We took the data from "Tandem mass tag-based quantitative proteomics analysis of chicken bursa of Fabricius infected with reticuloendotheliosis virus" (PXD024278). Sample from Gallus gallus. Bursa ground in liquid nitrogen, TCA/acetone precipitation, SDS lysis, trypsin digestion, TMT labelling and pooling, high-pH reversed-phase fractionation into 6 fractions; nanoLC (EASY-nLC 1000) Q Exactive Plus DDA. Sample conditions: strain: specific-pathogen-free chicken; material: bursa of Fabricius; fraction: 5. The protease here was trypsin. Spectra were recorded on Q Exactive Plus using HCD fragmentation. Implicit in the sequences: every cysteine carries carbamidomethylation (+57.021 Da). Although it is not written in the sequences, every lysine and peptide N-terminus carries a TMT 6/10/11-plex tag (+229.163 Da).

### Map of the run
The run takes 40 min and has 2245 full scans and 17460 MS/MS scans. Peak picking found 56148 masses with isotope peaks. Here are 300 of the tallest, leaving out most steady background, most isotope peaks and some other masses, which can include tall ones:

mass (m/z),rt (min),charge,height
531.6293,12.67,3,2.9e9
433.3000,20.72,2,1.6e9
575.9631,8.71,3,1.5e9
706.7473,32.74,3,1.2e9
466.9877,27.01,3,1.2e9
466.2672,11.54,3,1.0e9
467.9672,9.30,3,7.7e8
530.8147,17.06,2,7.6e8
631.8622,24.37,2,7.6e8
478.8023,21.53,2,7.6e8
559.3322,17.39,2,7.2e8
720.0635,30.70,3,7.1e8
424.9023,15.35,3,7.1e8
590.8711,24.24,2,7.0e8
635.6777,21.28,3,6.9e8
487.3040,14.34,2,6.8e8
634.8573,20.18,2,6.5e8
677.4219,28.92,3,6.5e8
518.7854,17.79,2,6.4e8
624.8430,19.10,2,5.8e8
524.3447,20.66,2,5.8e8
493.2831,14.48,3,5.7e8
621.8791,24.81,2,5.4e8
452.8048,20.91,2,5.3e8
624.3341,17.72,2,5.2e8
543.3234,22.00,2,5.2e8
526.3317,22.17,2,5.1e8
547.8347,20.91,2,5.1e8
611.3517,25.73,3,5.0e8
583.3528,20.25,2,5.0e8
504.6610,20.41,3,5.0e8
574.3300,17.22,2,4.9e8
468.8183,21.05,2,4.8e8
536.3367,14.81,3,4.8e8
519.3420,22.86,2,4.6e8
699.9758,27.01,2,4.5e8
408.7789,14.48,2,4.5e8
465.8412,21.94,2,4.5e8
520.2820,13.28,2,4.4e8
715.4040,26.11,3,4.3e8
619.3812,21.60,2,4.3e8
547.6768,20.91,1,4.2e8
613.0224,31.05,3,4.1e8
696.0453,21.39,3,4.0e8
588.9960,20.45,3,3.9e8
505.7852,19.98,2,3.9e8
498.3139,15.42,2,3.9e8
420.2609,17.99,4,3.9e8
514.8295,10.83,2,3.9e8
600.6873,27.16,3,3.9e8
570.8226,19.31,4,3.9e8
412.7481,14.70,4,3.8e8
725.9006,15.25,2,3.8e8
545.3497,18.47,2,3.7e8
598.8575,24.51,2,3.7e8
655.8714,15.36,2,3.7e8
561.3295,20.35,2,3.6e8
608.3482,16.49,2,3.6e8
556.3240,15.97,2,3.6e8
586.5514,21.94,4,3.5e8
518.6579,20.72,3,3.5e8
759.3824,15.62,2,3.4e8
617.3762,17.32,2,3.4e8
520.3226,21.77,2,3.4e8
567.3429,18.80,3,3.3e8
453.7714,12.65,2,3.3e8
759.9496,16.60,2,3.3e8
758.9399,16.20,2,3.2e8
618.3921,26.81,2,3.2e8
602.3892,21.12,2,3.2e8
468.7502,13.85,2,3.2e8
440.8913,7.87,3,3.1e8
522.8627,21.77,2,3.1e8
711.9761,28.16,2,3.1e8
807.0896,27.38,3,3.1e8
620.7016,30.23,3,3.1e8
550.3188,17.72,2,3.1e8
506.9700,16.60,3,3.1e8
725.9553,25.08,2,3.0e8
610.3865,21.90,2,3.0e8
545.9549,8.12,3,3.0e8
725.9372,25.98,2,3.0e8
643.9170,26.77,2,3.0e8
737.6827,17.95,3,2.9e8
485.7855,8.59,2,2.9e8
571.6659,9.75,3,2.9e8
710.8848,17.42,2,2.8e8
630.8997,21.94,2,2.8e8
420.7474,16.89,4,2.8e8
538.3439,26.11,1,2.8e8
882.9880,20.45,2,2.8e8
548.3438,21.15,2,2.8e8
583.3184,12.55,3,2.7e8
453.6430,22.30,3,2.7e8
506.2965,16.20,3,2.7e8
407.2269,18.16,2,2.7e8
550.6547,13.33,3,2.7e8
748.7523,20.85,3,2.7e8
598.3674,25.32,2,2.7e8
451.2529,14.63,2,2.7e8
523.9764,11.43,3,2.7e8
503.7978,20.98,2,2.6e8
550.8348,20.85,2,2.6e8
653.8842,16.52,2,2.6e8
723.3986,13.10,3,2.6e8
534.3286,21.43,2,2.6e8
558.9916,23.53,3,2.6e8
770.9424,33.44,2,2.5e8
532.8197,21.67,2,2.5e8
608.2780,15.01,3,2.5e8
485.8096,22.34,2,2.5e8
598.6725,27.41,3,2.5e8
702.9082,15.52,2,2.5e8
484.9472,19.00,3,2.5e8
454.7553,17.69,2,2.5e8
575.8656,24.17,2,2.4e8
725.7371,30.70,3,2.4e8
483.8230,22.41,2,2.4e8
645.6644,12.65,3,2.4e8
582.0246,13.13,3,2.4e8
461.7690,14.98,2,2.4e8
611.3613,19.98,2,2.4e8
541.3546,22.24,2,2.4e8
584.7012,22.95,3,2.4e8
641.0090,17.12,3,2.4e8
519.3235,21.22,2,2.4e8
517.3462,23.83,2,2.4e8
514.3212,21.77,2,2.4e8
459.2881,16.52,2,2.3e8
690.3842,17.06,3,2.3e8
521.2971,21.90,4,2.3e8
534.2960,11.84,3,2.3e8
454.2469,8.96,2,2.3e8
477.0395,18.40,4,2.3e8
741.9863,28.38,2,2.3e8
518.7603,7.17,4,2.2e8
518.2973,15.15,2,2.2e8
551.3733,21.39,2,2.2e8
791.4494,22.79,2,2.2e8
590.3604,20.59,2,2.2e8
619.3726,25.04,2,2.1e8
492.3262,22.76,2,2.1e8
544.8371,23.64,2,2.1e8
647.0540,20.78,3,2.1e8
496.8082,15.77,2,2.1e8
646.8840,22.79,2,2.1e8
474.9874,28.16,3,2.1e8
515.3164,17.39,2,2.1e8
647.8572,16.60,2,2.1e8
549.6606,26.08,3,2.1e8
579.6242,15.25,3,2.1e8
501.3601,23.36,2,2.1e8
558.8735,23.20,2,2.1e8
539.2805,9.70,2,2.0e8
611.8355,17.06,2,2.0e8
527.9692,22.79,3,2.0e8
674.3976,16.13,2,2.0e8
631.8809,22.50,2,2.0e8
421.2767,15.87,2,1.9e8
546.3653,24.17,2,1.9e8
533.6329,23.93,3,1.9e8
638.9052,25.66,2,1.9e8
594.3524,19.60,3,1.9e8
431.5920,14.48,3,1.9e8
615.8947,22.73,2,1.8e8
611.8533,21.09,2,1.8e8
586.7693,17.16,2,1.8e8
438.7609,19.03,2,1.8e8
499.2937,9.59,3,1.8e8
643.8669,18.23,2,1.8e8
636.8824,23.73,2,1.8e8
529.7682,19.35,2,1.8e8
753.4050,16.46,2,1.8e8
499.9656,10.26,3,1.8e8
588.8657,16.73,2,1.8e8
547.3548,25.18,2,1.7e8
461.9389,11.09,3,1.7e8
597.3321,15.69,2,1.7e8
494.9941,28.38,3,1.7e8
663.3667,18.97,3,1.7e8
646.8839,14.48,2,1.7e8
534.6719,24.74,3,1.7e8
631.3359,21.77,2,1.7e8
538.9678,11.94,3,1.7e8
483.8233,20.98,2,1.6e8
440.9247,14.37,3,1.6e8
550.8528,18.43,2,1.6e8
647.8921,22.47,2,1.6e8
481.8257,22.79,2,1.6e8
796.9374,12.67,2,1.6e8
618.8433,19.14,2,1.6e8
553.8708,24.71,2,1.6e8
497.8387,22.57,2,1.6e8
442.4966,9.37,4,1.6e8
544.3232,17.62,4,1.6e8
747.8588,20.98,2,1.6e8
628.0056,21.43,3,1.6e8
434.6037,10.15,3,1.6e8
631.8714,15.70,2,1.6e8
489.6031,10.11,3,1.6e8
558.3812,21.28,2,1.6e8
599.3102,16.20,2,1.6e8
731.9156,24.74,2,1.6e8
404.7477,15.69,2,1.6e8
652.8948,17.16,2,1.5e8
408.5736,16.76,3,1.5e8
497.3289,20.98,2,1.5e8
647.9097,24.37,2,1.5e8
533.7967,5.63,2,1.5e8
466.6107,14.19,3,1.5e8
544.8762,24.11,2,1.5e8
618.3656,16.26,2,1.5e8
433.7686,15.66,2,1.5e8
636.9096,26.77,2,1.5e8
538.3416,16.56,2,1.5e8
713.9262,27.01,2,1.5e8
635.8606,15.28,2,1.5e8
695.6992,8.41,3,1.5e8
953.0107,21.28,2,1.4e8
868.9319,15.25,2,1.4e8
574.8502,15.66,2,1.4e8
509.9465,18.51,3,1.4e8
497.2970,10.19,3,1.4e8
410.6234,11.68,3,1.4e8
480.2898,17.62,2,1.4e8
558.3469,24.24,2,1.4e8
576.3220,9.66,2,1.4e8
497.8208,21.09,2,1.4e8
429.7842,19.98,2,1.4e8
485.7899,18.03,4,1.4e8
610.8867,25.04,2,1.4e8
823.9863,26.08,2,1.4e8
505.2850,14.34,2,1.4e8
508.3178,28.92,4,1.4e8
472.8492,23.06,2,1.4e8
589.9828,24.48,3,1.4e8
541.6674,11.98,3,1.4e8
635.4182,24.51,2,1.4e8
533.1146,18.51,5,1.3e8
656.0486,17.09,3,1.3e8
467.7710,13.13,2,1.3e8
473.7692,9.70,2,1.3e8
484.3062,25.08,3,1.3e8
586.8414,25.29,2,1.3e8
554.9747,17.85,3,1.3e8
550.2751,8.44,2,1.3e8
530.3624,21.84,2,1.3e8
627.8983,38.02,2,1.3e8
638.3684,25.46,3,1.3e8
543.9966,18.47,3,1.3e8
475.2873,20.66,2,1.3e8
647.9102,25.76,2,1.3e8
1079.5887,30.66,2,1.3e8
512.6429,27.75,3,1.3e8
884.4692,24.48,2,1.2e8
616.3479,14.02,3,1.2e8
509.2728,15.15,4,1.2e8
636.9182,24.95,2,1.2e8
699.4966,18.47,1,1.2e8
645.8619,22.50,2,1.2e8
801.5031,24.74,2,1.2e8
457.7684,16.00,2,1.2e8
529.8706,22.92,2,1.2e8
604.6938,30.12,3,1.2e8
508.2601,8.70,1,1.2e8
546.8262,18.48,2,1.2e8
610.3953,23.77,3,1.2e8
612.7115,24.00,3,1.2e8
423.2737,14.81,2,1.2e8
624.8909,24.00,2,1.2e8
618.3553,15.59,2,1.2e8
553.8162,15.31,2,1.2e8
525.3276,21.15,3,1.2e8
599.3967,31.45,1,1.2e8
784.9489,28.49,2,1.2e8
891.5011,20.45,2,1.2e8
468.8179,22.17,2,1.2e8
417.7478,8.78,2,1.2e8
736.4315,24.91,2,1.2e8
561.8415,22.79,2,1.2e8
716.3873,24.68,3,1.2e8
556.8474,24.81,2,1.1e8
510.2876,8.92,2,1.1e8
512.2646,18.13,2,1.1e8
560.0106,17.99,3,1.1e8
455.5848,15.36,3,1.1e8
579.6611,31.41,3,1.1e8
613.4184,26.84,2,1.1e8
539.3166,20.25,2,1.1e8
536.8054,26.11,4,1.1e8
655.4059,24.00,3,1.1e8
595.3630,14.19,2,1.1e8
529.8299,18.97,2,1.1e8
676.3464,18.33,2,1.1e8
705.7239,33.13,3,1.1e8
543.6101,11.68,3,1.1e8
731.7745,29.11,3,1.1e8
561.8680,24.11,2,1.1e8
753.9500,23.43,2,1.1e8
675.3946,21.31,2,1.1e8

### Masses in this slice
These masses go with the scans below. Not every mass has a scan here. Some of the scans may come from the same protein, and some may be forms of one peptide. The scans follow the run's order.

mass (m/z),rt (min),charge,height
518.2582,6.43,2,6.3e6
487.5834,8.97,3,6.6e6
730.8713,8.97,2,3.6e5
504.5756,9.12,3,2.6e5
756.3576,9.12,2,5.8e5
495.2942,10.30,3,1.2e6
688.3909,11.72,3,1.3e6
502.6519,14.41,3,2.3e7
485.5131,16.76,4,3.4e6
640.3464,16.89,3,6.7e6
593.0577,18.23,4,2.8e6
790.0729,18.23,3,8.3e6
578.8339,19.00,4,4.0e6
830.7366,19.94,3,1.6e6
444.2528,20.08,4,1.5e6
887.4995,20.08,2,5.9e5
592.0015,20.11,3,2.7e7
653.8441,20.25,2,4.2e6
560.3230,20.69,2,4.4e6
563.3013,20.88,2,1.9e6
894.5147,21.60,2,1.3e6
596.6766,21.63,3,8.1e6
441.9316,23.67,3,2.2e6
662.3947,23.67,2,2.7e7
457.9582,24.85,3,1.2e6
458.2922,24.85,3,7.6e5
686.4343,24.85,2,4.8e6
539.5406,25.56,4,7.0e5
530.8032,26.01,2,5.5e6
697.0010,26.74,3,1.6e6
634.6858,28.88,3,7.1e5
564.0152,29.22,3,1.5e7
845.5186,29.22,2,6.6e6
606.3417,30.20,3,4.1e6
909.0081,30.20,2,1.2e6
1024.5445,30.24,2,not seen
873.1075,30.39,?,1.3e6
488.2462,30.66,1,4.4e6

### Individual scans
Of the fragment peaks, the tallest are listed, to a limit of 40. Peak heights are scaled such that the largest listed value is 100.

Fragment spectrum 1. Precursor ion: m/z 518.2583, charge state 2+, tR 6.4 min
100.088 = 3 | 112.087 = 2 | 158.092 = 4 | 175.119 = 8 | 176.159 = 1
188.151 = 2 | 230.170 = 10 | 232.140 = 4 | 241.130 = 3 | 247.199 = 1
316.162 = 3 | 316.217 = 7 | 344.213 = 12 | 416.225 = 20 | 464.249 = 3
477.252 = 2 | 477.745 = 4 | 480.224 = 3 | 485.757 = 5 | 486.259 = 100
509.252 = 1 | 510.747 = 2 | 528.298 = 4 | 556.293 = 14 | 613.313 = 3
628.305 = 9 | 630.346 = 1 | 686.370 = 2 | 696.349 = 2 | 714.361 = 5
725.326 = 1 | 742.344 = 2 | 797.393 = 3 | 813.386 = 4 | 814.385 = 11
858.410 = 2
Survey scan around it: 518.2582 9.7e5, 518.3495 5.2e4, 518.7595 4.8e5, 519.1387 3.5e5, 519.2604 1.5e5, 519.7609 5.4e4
Match: NPDGTM[+15.9949]R (prob. 99%)
Ions assigned: 175.119: y1, 480.224: y4, 344.213: b1, 556.293: b3, 613.313: b4, 714.361: b5, 158.092: y1-NH3, 416.225: y4-CH4SO, 628.305: y6-CH4SO, 696.349: b5-H2O, 316.217: a1, 528.298: a3, 686.370: a5, 486.259: parent-CH4SO(2+), 509.252: parent-H2O(2+), 112.087: imm(R-NH3), 230.170: whole tag

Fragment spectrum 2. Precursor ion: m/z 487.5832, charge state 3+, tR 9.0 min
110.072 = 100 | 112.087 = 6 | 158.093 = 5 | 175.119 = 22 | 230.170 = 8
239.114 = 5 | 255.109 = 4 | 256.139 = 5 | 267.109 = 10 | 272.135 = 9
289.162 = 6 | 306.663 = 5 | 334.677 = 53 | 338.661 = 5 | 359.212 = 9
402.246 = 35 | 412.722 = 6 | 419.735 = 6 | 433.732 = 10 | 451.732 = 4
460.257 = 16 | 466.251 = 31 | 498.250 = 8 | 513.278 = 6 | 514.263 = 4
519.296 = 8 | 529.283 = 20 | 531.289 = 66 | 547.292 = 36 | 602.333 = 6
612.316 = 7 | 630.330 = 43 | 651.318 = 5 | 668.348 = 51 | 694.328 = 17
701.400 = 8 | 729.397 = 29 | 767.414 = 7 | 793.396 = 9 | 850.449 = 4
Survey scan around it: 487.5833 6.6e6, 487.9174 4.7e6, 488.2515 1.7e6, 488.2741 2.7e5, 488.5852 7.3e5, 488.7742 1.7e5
Match: ETSM[+15.9949]VHELNR (prob. 99%)
Ions assigned: 175.119: y1, 289.162: y2, 402.246: y3, 531.289: y4, 668.348: y5, 334.677: y5(2+), 767.414: y6, 359.212: b1, 460.257: b2, 547.292: b3, 694.328: b4, 793.396: b5, 158.093: y1-NH3, 272.135: y2-NH3, 513.278: y4-H2O, 514.263: y4-NH3, 651.318: y5-NH3, 850.449: y7-CH4SO, 529.283: b3-H2O, 630.330: b4-CH4SO, 729.397: b5-CH4SO, 519.296: a3, 466.251: parent-CH4SO(3+), 239.114: internal-HE-CO, 267.109: internal-HE, 110.072: imm(H), 112.087: imm(R-NH3), 230.170: whole tag

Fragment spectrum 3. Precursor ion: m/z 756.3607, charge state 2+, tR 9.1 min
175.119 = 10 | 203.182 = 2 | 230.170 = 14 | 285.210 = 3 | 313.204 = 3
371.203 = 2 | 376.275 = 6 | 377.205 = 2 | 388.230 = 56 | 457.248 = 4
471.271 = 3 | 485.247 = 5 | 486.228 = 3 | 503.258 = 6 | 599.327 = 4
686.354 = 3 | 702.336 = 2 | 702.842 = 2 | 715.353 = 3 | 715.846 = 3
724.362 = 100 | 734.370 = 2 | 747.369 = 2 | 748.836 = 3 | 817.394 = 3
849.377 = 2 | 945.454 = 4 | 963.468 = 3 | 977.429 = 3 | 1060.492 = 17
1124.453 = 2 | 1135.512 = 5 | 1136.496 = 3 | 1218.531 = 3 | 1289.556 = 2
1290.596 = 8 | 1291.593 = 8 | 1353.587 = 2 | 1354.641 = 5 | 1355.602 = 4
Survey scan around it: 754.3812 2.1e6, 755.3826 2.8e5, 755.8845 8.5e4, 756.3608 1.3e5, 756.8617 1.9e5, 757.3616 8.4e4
Match: M[+15.9949]GTQSMQN[+0.9840]GGVR (prob. 99%)
Ions assigned: 175.119: y1, 388.230: y4, 503.258: y5, 849.377: y8, 1135.512: y11, 377.205: b1, 371.203: y4-NH3, 486.228: y5-NH3, 1060.492: y10-H2O, 724.362: parent-CH4SO(2+), 230.170: whole tag

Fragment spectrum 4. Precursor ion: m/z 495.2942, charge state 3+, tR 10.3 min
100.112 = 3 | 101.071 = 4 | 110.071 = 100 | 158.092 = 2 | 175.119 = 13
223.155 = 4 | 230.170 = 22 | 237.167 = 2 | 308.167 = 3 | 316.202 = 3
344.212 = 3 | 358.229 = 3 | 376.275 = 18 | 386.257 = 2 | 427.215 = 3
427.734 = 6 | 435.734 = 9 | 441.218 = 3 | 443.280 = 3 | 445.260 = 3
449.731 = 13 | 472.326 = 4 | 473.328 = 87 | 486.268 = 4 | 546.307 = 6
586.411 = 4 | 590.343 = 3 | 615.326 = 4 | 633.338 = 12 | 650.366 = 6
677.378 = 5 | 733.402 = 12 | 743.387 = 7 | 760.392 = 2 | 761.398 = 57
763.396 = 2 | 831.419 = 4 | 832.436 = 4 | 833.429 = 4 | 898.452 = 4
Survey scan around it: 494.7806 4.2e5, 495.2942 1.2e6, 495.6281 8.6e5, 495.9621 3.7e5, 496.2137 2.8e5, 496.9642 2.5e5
Match: QSTSQHIPK (prob. 99%)
Ions assigned: 376.275: y1, 473.328: y2, 237.167: y2(2+), 586.411: y3, 358.229: b1, 445.260: b2, 546.307: b3, 633.338: b4, 761.398: b5, 898.452: b6, 449.731: b6(2+), 615.326: b4-H2O, 743.387: b5-H2O, 441.218: b6-NH3(2+), 733.402: a5, 101.071: imm(Q), 110.071: imm(H), 230.170: whole tag

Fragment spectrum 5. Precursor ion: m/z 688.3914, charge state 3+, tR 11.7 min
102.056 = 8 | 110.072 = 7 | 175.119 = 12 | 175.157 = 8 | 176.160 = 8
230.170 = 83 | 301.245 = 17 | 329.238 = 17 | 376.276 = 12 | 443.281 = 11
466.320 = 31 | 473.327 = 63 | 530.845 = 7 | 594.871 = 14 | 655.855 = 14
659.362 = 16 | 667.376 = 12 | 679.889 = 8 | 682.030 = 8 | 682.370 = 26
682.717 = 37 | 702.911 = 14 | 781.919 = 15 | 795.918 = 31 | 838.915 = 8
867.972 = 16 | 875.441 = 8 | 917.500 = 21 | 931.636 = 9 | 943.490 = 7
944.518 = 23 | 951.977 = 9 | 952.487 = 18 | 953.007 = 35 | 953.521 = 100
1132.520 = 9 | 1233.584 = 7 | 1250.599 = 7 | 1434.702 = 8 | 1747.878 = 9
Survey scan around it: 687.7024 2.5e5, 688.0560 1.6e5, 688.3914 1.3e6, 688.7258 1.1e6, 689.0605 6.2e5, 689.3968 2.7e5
Match: VNSESEQETKPK (prob. 99%)
Ions assigned: 376.276: y1, 473.327: y2, 931.636: y4, 466.320: y4(2+), 530.845: y5(2+), 594.871: y6(2+), 702.911: y8(2+), 867.972: y11(2+), 329.238: b1, 443.281: b2, 659.362: b4, 875.441: b6, 1132.520: b8, 1233.584: b9, 795.918: b10(2+), 301.245: a1, 682.717: parent-NH3(3+), 102.056: imm(E), 230.170: whole tag

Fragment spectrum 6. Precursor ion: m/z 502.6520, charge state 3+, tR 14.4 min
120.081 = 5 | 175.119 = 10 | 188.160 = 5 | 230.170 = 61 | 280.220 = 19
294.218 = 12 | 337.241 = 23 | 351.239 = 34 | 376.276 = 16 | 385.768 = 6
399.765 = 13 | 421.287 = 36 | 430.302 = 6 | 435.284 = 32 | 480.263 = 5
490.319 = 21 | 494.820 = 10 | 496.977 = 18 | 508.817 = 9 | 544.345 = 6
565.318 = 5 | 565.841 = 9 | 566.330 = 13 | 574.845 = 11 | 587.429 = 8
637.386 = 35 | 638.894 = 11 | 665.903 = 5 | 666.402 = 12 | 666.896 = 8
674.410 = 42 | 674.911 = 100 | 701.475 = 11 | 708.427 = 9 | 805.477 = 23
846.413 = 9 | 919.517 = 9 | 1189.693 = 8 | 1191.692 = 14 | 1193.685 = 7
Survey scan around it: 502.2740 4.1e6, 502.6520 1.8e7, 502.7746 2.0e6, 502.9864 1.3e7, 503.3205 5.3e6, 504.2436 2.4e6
Match: KNPAFNK (prob. 99%)
Ions assigned: 376.276: y1, 490.319: y2, 637.386: y3, 708.427: y4, 805.477: y5, 919.517: y6, 587.429: b1, 294.218: b1(2+), 701.475: b2, 351.239: b2(2+), 399.765: b3(2+), 435.284: b4(2+), 508.817: b5(2+), 565.841: b6(2+), 496.977: parent-NH3(3+), 120.081: imm(F), 230.170: whole tag

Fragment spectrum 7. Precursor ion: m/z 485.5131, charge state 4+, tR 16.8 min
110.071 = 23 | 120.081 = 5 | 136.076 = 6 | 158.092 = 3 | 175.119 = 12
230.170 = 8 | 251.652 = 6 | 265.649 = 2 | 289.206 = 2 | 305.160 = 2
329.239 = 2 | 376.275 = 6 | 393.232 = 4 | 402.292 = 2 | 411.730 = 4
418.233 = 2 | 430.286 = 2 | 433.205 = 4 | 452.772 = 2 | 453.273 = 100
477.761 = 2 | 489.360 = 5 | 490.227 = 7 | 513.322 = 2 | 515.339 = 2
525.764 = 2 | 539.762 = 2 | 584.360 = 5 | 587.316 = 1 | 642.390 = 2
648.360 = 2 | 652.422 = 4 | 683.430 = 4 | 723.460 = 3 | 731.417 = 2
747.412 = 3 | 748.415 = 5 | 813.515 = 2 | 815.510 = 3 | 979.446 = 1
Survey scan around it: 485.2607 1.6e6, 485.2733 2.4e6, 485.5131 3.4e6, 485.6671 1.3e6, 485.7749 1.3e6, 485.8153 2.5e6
Match: YHGYDNVHAYLK picked at isotope +1 (prob. 99%)
Ions assigned: 376.275: y1, 489.360: y2, 652.422: y3, 723.460: y4, 393.232: b1, 265.649: b2(2+), 587.316: b3, 433.205: b5(2+), 979.446: b6, 490.227: b6(2+), 539.762: b7(2+), 110.071: imm(H), 136.076: imm(Y), 230.170: whole tag

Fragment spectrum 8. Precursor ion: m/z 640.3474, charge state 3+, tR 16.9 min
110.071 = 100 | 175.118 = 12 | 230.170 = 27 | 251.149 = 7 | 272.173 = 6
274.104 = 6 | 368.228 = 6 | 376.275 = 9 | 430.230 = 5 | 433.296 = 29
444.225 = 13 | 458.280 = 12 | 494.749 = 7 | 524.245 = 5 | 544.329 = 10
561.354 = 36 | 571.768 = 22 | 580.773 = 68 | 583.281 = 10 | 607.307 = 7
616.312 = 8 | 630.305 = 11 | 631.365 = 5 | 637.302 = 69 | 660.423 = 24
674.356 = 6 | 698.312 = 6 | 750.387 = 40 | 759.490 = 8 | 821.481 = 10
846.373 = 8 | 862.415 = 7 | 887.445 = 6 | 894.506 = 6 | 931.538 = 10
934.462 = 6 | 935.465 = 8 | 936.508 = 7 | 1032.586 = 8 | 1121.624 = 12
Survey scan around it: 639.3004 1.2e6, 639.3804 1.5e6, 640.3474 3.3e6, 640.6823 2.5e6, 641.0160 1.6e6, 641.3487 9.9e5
Match: YEDIHTGDVVQGK (prob. 99%)
Ions assigned: 376.275: y1, 433.296: y2, 561.354: y3, 660.423: y4, 759.490: y5, 931.538: y7, 1032.586: y8, 637.302: b3, 750.387: b4, 887.445: b5, 444.225: b5(2+), 494.749: b6(2+), 580.773: b8(2+), 630.305: b9(2+), 544.329: y3-NH3, 571.768: b8-H2O(2+), 251.149: internal-IH, 274.104: internal-TGD, 110.071: imm(H), 230.170: whole tag

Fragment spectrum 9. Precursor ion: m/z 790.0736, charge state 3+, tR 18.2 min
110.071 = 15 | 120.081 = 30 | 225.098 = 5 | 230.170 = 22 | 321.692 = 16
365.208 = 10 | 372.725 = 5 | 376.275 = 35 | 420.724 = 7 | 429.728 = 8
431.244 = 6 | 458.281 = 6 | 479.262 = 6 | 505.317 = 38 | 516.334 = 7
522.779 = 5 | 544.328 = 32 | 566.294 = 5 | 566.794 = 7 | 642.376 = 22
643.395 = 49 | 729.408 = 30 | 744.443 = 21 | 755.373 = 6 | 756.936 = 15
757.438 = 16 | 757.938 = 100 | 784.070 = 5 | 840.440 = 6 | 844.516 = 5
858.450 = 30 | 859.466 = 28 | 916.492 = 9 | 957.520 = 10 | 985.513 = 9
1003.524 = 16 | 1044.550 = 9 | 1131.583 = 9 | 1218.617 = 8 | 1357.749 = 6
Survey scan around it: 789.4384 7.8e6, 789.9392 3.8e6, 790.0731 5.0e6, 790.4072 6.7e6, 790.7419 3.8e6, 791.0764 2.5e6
Match: GSGIVTN[+0.9840]GSFSSSVESHEK (prob. 99%)
Ions assigned: 376.275: y1, 505.317: y2, 642.376: y3, 321.692: y3(2+), 729.408: y4, 365.208: y4(2+), 858.450: y5, 429.728: y5(2+), 957.520: y6, 479.262: y6(2+), 1044.550: y7, 522.779: y7(2+), 1131.583: y8, 566.294: y8(2+), 1218.617: y9, 755.373: y12(2+), 431.244: b3, 544.328: b4, 643.395: b5, 744.443: b6, 859.466: b7, 916.492: b8, 1003.524: b9, 840.440: y5-H2O, 420.724: y5-H2O(2+), 985.513: b9-H2O, 516.334: a4, 784.070: parent-H2O(3+), 225.098: internal-SH, 110.071: imm(H), 120.081: imm(F), 230.170: whole tag, 566.794: y8(2+) isotope

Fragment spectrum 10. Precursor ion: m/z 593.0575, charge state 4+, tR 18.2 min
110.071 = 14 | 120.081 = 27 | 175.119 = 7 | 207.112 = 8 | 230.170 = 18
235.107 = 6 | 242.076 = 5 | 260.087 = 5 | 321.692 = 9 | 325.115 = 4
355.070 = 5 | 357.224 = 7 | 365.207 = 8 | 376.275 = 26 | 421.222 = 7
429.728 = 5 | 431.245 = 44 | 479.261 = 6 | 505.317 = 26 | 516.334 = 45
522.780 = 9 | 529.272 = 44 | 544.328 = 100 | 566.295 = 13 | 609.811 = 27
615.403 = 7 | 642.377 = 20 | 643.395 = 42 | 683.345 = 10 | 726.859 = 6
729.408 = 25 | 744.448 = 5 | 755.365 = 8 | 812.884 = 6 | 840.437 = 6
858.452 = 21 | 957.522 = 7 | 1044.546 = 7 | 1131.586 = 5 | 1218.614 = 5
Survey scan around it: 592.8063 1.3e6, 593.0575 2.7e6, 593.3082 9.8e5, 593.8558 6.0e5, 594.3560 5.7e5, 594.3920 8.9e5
Match: GSGIVTN[+0.9840]GSFSSSVESHEK picked at isotope +1 (prob. 90%)
Ions assigned: 376.275: y1, 505.317: y2, 642.377: y3, 321.692: y3(2+), 729.408: y4, 365.207: y4(2+), 858.452: y5, 429.728: y5(2+), 957.522: y6, 479.261: y6(2+), 1044.546: y7, 522.780: y7(2+), 1131.586: y8, 566.295: y8(2+), 1218.614: y9, 609.811: y9(2+), 683.345: y10(2+), 726.859: y11(2+), 755.365: y12(2+), 812.884: y13(2+), 431.245: b3, 544.328: b4, 643.395: b5, 744.448: b6, 840.437: y5-H2O, 516.334: a4, 615.403: a5, 207.112: internal-SF-CO, 235.107: internal-SF, 242.076: internal-N[+0.9840]GS-H2O, 260.087: internal-N[+0.9840]GS, 110.071: imm(H), 120.081: imm(F), 230.170: whole tag

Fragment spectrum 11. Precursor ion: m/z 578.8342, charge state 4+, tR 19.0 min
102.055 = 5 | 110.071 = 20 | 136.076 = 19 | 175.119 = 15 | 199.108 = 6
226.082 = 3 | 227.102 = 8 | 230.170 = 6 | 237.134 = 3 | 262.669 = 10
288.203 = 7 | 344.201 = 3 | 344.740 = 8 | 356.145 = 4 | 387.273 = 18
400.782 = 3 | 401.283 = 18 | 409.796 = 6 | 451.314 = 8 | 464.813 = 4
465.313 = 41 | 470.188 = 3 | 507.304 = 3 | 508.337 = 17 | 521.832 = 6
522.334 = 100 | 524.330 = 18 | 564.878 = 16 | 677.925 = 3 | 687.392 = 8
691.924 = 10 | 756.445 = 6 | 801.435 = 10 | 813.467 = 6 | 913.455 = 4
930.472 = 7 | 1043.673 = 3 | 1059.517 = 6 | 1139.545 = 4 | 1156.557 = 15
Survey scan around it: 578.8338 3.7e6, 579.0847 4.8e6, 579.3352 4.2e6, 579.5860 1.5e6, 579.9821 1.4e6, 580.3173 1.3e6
Match: KTLQNLPEENYHVLR (prob. 99%)
Ions assigned: 175.119: y1, 288.203: y2, 387.273: y3, 524.330: y4, 262.669: y4(2+), 687.392: y5, 344.201: y5(2+), 801.435: y6, 930.472: y7, 1059.517: y8, 344.740: b2(2+), 401.283: b3(2+), 465.313: b4(2+), 522.334: b5(2+), 691.924: b8(2+), 756.445: b9(2+), 813.467: b10(2+), 507.304: y4-NH3, 913.455: y7-NH3, 1139.545: y9-NH3, 199.108: internal-PE-CO, 227.102: internal-PE, 237.134: internal-HV, 356.145: internal-PEE, 470.188: internal-PEEN, 102.055: imm(E), 110.071: imm(H), 136.076: imm(Y), 230.170: whole tag

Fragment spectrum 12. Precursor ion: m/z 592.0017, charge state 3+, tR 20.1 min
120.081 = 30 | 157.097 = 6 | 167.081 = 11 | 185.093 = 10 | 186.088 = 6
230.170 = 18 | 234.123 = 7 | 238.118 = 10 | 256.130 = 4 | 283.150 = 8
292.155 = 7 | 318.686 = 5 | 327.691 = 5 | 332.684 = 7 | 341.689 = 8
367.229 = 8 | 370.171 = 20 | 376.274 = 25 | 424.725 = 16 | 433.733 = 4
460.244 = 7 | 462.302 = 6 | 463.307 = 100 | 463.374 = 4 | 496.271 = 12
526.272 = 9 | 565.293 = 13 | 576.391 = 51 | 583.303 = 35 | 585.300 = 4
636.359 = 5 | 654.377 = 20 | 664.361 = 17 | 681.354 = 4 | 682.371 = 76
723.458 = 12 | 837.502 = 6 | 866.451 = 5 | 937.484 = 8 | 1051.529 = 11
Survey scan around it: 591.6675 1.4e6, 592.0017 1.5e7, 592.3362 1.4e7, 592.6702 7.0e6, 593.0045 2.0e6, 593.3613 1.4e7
Match: HESVPSANFLSK (prob. 99%)
Ions assigned: 376.274: y1, 463.307: y2, 576.391: y3, 723.458: y4, 837.502: y5, 367.229: b1, 496.271: b2, 583.303: b3, 292.155: b3(2+), 682.371: b4, 341.689: b4(2+), 866.451: b6, 433.733: b6(2+), 937.484: b7, 1051.529: b8, 526.272: b8(2+), 565.293: b3-H2O, 283.150: b3-H2O(2+), 664.361: b4-H2O, 332.684: b4-H2O(2+), 424.725: b6-H2O(2+), 460.244: b7-H2O(2+), 654.377: a4, 157.097: internal-PS-CO, 167.081: internal-PS-H2O, 185.093: internal-PS, 186.088: internal-AN, 238.118: internal-PSA-H2O, 256.130: internal-PSA, 370.171: internal-PSAN, 120.081: imm(F), 230.170: whole tag

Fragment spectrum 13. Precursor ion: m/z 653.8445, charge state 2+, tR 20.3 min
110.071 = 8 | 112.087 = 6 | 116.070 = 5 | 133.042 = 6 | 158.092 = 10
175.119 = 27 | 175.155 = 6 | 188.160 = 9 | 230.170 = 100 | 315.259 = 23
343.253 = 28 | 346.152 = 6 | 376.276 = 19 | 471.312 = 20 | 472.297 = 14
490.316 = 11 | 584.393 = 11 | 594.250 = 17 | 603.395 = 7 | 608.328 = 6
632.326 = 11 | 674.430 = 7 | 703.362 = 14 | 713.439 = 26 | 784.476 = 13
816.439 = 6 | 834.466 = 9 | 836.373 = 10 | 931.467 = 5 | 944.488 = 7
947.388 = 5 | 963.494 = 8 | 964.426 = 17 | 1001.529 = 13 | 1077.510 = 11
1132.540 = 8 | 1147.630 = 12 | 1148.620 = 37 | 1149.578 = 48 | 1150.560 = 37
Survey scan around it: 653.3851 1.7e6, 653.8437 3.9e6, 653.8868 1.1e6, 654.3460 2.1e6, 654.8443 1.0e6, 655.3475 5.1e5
Match: LQLEACGMR (prob. 99%)
Ions assigned: 175.119: y1, 594.250: y5, 836.373: y7, 964.426: y8, 343.253: b1, 471.312: b2, 584.393: b3, 713.439: b4, 784.476: b5, 1001.529: b7, 158.092: y1-NH3, 346.152: y3-NH3, 315.259: a1, 112.087: imm(R-NH3), 133.042: imm(C(cam)), 230.170: whole tag

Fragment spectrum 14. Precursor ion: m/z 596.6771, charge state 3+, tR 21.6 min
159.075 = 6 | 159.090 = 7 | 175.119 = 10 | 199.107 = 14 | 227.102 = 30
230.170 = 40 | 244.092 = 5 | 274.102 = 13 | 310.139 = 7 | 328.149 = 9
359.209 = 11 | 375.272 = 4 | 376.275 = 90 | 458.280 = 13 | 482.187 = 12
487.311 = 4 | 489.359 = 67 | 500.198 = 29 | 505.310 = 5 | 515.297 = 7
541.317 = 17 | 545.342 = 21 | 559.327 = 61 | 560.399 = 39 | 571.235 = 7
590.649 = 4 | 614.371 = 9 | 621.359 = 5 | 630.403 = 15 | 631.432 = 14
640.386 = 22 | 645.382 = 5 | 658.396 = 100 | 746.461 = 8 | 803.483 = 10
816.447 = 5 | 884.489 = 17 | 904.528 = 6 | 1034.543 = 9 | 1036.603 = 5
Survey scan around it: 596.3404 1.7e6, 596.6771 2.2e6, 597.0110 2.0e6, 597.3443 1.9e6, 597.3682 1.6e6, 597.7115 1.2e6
Match: EVTVPETGDAAIK (prob. 99%)
Ions assigned: 376.275: y1, 489.359: y2, 560.399: y3, 631.432: y4, 746.461: y5, 803.483: y6, 904.528: y7, 359.209: b1, 458.280: b2, 559.327: b3, 658.396: b4, 884.489: b6, 541.317: b3-H2O, 640.386: b4-H2O, 630.403: a4, 159.075: internal-TG, 199.107: internal-PE-CO, 227.102: internal-PE, 244.092: internal-GDA, 274.102: internal-TGD, 310.139: internal-PET-H2O, 328.149: internal-PET, 500.198: internal-PETGD, 571.235: internal-PETGDA, 230.170: whole tag

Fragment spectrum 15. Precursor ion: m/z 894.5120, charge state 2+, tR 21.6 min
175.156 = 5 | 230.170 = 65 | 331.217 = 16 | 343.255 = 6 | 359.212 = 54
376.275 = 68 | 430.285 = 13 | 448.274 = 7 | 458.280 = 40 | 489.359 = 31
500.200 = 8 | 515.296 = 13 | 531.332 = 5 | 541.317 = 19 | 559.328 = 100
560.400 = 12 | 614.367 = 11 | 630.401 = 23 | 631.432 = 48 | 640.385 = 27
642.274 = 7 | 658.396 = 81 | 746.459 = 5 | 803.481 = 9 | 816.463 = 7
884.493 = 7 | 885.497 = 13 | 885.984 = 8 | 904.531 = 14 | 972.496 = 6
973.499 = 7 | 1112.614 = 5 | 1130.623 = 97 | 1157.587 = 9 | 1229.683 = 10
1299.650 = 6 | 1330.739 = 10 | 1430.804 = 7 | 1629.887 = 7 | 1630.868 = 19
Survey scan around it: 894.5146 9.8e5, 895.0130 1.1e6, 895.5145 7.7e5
The same neutral mass as scan 14, in a different charge state and at about the same time. Shared peaks include that scan's b6, y1, y2, y3, y4, y5, y6 and y7.
Match: EVTVPETGDAAIK (prob. 99%)
Ions assigned: 376.275: y1, 489.359: y2, 560.400: y3, 631.432: y4, 746.459: y5, 803.481: y6, 904.531: y7, 1130.623: y9, 1229.683: y10, 1330.739: y11, 359.212: b1, 458.280: b2, 559.328: b3, 658.396: b4, 884.493: b6, 1157.587: b9, 1299.650: b11, 1112.614: y9-H2O, 541.317: b3-H2O, 640.385: b4-H2O, 331.217: a1, 430.285: a2, 531.332: a3, 630.401: a4, 885.497: parent-H2O(2+), 500.200: internal-PETGD, 230.170: whole tag

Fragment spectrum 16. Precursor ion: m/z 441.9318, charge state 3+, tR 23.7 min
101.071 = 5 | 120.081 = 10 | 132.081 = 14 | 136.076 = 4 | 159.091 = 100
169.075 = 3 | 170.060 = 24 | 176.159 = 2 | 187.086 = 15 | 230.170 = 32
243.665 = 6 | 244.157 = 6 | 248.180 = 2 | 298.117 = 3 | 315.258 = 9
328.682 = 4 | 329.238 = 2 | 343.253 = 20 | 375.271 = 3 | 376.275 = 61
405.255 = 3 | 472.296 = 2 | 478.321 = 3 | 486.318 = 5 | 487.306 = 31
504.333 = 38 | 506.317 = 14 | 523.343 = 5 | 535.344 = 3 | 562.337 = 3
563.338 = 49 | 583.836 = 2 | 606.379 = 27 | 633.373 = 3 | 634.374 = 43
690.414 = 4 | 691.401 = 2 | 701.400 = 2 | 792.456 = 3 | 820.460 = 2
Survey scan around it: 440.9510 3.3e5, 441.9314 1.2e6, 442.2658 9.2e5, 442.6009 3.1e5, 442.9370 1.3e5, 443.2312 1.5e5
Match: LYGAWQK (prob. 95%)
Ions assigned: 376.275: y1, 504.333: y2, 690.414: y3, 343.253: b1, 506.317: b2, 563.338: b3, 634.374: b4, 820.460: b5, 487.306: y2-NH3, 244.157: y2-NH3(2+), 315.258: a1, 478.321: a2, 535.344: a3, 606.379: a4, 792.456: a5, 101.071: imm(Q), 136.076: imm(Y), 159.091: imm(W), 230.170: whole tag

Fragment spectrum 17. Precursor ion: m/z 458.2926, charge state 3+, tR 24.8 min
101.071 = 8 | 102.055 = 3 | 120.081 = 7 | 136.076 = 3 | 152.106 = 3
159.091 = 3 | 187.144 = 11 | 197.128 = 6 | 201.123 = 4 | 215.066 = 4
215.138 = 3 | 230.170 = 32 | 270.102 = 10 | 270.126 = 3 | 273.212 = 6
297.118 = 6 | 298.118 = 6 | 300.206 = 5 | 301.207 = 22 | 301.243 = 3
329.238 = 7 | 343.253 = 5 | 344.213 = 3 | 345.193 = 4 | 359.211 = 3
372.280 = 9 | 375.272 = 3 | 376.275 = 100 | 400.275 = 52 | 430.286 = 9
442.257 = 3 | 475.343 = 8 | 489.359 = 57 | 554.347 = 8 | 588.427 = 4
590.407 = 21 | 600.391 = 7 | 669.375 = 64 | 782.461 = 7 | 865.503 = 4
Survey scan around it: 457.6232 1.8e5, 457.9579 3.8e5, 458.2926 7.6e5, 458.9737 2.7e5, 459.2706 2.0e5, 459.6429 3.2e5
Match: AVPGDLTLK picked at isotope +1 (prob. 99%)
Ions assigned: 376.275: y1, 489.359: y2, 590.407: y3, 301.207: b1, 400.275: b2, 554.347: b4, 669.375: b5, 782.461: b6, 865.503: b7-H2O, 273.212: a1, 372.280: a2, 187.144: internal-LT-CO, 197.128: internal-VP, 215.138: internal-LT, 230.170: whole tag

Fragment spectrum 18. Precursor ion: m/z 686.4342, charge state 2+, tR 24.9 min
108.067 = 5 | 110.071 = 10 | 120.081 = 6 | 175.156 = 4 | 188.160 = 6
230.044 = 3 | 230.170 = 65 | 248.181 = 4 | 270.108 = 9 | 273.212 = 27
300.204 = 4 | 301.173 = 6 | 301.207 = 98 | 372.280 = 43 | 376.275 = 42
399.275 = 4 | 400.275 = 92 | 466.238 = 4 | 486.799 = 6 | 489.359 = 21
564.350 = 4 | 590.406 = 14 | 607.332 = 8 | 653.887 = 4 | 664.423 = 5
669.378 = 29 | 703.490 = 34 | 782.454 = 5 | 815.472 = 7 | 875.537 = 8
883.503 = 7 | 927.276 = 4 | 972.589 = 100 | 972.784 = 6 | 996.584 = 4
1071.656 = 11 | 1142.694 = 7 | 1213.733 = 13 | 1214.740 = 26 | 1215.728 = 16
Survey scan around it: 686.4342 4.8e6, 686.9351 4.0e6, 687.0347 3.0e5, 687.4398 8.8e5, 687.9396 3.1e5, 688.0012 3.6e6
Match: AVPGDLTLK (prob. 99%)
Ions assigned: 376.275: y1, 489.359: y2, 590.406: y3, 703.490: y4, 875.537: y6, 972.589: y7, 486.799: y7(2+), 1071.656: y8, 301.207: b1, 400.275: b2, 669.378: b5, 782.454: b6, 883.503: b7, 996.584: b8, 273.212: a1, 372.280: a2, 270.108: internal-PGD, 230.170: whole tag

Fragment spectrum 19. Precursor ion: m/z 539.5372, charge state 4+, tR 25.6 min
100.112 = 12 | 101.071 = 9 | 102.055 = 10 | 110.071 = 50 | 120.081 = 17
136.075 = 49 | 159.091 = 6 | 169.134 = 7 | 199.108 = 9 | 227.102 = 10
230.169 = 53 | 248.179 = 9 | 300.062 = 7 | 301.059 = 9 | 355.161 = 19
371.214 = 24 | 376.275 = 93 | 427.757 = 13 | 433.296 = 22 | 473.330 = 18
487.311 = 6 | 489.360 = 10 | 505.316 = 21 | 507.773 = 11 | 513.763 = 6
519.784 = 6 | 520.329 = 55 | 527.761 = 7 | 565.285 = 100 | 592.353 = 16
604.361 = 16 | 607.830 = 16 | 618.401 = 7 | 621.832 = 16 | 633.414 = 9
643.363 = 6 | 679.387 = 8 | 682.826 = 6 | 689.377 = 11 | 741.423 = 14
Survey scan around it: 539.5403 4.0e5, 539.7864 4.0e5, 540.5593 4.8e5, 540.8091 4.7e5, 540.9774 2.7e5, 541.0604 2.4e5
Match: VFQHLCDIYASSEK (prob. 99%)
Ions assigned: 376.275: y1, 505.316: y2, 592.353: y3, 679.387: y4, 604.361: b3, 741.423: b4, 371.214: b4(2+), 427.757: b5(2+), 507.773: b6(2+), 565.285: b7(2+), 621.832: b8(2+), 487.311: y2-H2O, 101.071: imm(Q), 102.055: imm(E), 110.071: imm(H), 120.081: imm(F), 136.075: imm(Y), 230.169: whole tag

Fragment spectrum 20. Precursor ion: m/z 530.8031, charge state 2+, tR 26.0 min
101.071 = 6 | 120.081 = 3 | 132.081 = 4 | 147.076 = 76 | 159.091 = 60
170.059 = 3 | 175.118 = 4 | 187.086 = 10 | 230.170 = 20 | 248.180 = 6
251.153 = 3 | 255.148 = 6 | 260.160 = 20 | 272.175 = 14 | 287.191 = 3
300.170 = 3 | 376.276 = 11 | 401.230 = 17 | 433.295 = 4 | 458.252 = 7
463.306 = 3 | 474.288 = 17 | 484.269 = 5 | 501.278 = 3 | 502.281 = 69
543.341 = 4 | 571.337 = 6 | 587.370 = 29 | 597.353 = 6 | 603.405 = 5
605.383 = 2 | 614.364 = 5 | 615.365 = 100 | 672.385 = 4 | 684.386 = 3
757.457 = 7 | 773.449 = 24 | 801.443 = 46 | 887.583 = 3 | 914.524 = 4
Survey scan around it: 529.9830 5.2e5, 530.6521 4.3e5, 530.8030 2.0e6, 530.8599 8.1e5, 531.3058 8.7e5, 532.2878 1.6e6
Match: GNTIWIQ (prob. 99%)
Ions assigned: 147.076: y1, 260.160: y2, 287.191: b1, 401.230: b2, 502.281: b3, 615.365: b4, 801.443: b5, 914.524: b6, 484.269: b3-H2O, 597.353: b4-H2O, 474.288: a3, 587.370: a4, 773.449: a5, 272.175: internal-IW-CO, 300.170: internal-IW, 101.071: imm(Q), 159.091: imm(W), 230.170: whole tag

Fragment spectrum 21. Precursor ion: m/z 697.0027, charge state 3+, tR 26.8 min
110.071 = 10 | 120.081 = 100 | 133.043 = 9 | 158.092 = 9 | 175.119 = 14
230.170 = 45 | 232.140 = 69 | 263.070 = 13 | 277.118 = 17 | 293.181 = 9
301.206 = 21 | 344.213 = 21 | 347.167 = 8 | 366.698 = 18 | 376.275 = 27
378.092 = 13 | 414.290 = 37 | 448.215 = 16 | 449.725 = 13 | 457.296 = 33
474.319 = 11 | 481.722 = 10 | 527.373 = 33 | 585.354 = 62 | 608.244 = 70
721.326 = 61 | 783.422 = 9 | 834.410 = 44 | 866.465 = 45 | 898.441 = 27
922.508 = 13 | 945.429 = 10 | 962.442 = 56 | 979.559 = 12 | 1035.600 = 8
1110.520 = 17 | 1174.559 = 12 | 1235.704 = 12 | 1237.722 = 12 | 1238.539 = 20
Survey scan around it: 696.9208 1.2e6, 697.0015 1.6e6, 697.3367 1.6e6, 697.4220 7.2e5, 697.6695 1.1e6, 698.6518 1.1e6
Match: unknown

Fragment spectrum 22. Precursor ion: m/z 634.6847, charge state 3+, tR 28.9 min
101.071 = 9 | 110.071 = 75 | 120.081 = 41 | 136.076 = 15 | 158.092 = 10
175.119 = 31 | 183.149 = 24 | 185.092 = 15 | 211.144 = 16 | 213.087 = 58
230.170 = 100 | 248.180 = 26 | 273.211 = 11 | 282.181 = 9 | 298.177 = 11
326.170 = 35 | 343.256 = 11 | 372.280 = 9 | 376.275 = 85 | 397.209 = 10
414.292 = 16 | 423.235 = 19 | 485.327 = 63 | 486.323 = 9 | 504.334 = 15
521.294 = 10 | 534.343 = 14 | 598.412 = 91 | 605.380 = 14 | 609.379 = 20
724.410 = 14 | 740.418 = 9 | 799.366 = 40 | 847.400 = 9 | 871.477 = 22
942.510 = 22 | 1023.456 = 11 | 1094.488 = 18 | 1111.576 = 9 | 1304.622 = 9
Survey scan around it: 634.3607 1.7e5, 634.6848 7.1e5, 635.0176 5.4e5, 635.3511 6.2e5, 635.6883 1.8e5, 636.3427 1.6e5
Match: LAAIPIASHFNDTFR (prob. 99%)
Ions assigned: 175.119: y1, 423.235: y3, 799.366: y6, 1023.456: y8, 1094.488: y9, 1304.622: y11, 343.256: b1, 414.292: b2, 485.327: b3, 598.412: b4, 740.418: b12(2+), 158.092: y1-NH3, 183.149: internal-IP-CO, 211.144: internal-IP, 282.181: internal-AIP, 110.071: imm(H), 120.081: imm(F), 230.170: whole tag

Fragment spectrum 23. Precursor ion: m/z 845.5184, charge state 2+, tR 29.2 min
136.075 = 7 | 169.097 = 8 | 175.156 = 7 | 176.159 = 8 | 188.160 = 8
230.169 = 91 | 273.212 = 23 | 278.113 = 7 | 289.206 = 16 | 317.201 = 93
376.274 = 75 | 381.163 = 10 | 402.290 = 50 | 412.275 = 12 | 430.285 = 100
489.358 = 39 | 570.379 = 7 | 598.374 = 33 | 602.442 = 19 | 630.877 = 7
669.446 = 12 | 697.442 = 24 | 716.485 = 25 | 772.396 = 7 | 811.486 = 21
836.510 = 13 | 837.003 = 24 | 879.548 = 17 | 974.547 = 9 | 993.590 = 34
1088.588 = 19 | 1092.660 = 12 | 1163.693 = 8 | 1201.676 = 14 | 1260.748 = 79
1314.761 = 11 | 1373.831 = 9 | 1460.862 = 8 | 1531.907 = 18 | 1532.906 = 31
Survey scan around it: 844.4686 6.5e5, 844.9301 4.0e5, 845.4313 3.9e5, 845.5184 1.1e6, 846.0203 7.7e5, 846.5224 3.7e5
Match: SLPAVNYNLLK (prob. 99%)
Ions assigned: 376.274: y1, 489.358: y2, 602.442: y3, 716.485: y4, 879.548: y5, 993.590: y6, 1092.660: y7, 1163.693: y8, 1260.748: y9, 630.877: y9(2+), 1373.831: y10, 317.201: b1, 430.285: b2, 598.374: b4, 697.442: b5, 811.486: b6, 974.547: b7, 1088.588: b8, 1201.676: b9, 1314.761: b10, 412.275: b2-H2O, 289.206: a1, 402.290: a2, 570.379: a4, 669.446: a5, 836.510: parent-H2O(2+), 837.003: parent-NH3(2+), 169.097: internal-PA, 278.113: internal-NY, 136.075: imm(Y), 230.169: whole tag

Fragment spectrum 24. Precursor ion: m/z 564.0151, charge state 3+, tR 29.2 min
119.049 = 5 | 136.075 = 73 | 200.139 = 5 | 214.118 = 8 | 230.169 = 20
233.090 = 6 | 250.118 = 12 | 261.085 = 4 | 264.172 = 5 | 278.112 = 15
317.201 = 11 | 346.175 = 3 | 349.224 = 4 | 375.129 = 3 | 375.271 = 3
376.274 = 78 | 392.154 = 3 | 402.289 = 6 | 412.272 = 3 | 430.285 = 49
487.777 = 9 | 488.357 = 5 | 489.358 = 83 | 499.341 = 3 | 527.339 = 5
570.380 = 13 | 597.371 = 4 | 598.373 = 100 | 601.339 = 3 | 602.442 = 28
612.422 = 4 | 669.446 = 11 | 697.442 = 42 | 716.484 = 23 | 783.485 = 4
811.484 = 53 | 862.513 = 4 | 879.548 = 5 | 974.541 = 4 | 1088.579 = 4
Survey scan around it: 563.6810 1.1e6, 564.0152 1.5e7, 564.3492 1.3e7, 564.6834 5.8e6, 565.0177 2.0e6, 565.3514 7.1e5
The same neutral mass as scan 23, at another charge and at about the same time. Shared peaks include scan 23's b5, b6, b7, y1, y2, y3, y4 and y5.
Match: SLPAVNYNLLK (prob. 99%)
Ions assigned: 376.274: y1, 489.358: y2, 602.442: y3, 716.484: y4, 879.548: y5, 317.201: b1, 430.285: b2, 527.339: b3, 598.373: b4, 697.442: b5, 811.484: b6, 974.541: b7, 862.513: y5-NH3, 412.272: b2-H2O, 402.289: a2, 499.341: a3, 570.380: a4, 669.446: a5, 783.485: a6, 214.118: internal-VN, 250.118: internal-NY-CO, 278.112: internal-NY, 392.154: internal-NYN, 136.075: imm(Y), 230.169: whole tag

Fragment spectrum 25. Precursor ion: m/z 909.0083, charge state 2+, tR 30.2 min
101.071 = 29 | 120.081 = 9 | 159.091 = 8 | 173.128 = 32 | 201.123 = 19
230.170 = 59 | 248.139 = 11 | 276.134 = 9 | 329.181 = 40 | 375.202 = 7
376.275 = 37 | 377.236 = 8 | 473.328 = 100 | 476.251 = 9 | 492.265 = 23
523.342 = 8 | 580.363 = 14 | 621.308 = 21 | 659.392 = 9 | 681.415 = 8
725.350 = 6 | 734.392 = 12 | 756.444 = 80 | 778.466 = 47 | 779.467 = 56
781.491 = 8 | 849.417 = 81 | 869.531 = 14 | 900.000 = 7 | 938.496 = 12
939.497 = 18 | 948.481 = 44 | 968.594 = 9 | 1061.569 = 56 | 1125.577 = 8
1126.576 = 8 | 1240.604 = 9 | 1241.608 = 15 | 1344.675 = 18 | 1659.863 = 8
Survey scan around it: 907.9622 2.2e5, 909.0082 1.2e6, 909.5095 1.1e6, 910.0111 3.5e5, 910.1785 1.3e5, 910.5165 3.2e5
Match: FDELDVLPGEPK (prob. 99%)
Ions assigned: 376.275: y1, 473.328: y2, 659.392: y4, 756.444: y5, 869.531: y6, 968.594: y7, 377.236: b1, 492.265: b2, 621.308: b3, 734.392: b4, 849.417: b5, 948.481: b6, 1061.569: b7, 1344.675: b10, 900.000: parent-H2O(2+), 120.081: imm(F), 230.170: whole tag

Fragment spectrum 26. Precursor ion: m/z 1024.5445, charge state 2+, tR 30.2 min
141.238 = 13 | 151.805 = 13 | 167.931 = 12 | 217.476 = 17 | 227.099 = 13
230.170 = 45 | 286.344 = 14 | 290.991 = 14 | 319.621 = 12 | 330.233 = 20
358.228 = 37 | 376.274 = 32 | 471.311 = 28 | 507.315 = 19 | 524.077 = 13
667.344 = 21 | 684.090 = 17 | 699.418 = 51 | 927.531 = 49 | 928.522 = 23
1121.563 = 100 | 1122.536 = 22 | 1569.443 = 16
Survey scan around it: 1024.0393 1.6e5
Match: QLLDLDPEVECMK (prob. 99%)
Ions assigned: 376.274: y1, 507.315: y2, 667.344: y3, 358.228: b1, 471.311: b2, 699.418: b4, 927.531: b6, 330.233: a1, 230.170: whole tag

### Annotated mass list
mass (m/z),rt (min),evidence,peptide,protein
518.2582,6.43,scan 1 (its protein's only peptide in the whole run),NPDGTM[+15.9949]R,AKR1A1 (rests on one peptide)
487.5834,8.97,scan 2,ETSM[+15.9949]VHELNR,a variant or close relative of SEC61A2
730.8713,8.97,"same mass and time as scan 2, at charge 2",ETSM[+15.9949]VHELNR,a variant or close relative of SEC61A2
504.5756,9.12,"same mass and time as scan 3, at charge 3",M[+15.9949]GTQSMQN[+0.9840]GGVR,ARHGAP24
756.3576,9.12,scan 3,M[+15.9949]GTQSMQN[+0.9840]GGVR,ARHGAP24
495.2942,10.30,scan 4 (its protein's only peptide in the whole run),QSTSQHIPK,SOS1 (rests on one peptide)
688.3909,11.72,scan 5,VNSESEQETKPK,PDCD11
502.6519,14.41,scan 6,KNPAFNK,ARHGAP24
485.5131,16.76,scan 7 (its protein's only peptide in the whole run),YHGYDNVHAYLK picked at isotope +1,CDCA7 (rests on one peptide)
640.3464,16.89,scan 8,YEDIHTGDVVQGK,PDCD11
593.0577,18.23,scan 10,GSGIVTN[+0.9840]GSFSSSVESHEK picked at isotope +1,ARHGAP24
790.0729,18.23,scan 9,GSGIVTN[+0.9840]GSFSSSVESHEK,ARHGAP24
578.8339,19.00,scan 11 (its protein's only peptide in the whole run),KTLQNLPEENYHVLR,ARHGAP1 (rests on one peptide)
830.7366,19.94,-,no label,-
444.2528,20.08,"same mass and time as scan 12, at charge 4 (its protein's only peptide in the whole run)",HESVPSANFLSK,CD47 (rests on one peptide)
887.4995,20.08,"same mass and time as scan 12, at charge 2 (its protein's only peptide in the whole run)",HESVPSANFLSK,CD47 (rests on one peptide)
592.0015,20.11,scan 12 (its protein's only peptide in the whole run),HESVPSANFLSK,CD47 (rests on one peptide)
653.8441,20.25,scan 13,LQLEACGMR,Golgi phosphoprotein 3 (A0A8V0YSC8)
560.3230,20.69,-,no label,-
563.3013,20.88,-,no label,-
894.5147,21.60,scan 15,EVTVPETGDAAIK,OGFR
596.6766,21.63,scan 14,EVTVPETGDAAIK,OGFR
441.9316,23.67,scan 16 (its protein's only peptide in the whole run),LYGAWQK,FACT complex subunit SPT16 N-terminal lobe domain-containing protein (A0A8V0X009) (rests on one peptide)
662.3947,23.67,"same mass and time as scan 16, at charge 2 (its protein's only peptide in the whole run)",LYGAWQK,FACT complex subunit SPT16 N-terminal lobe domain-containing protein (A0A8V0X009) (rests on one peptide)
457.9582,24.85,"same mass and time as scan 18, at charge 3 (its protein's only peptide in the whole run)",AVPGDLTLK,PUS7 (rests on one peptide)
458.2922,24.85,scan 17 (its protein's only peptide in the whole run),AVPGDLTLK picked at isotope +1,PUS7 (rests on one peptide)
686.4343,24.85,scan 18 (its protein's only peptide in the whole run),AVPGDLTLK,PUS7 (rests on one peptide)
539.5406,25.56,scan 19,VFQHLCDIYASSEK,PDCD11
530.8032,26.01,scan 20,GNTIWIQ,ARHGAP24
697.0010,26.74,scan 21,no label,-
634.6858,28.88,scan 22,LAAIPIASHFNDTFR,PDCD11
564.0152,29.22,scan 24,SLPAVNYNLLK,ARHGAP24
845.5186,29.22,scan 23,SLPAVNYNLLK,ARHGAP24
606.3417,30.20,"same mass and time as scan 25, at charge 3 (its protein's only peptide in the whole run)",FDELDVLPGEPK,TBC1D10A (rests on one peptide)
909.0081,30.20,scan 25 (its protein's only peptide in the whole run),FDELDVLPGEPK,TBC1D10A (rests on one peptide)
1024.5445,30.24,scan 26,QLLDLDPEVECMK,Golgi phosphoprotein 3 (A0A8V0YSC8)
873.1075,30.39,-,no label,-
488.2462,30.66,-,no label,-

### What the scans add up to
- Scans 3, 6, 9, 10, 20, 23 and 24: 5 peptides of Rho GTPase-activating protein 24 (ARHGAP24, A0A8V0XM50). These scans cover residues 345-355, 511-536, 560-571 and 830-836 of its 836 residues.
- Scans 5, 8, 19 and 22: 4 peptides of Protein RRP5 homolog (PDCD11, A0A8V0ZNQ3). These scans cover residues 480-492, 988-1002, 1470-1481 and 1690-1703 of its 1868 residues.
- Scans 13 and 26: 2 peptides of Golgi phosphoprotein 3 (LOC107049174, A0A8V0YSC8). These scans cover residues 98-106 and 294-306 of its 322 residues.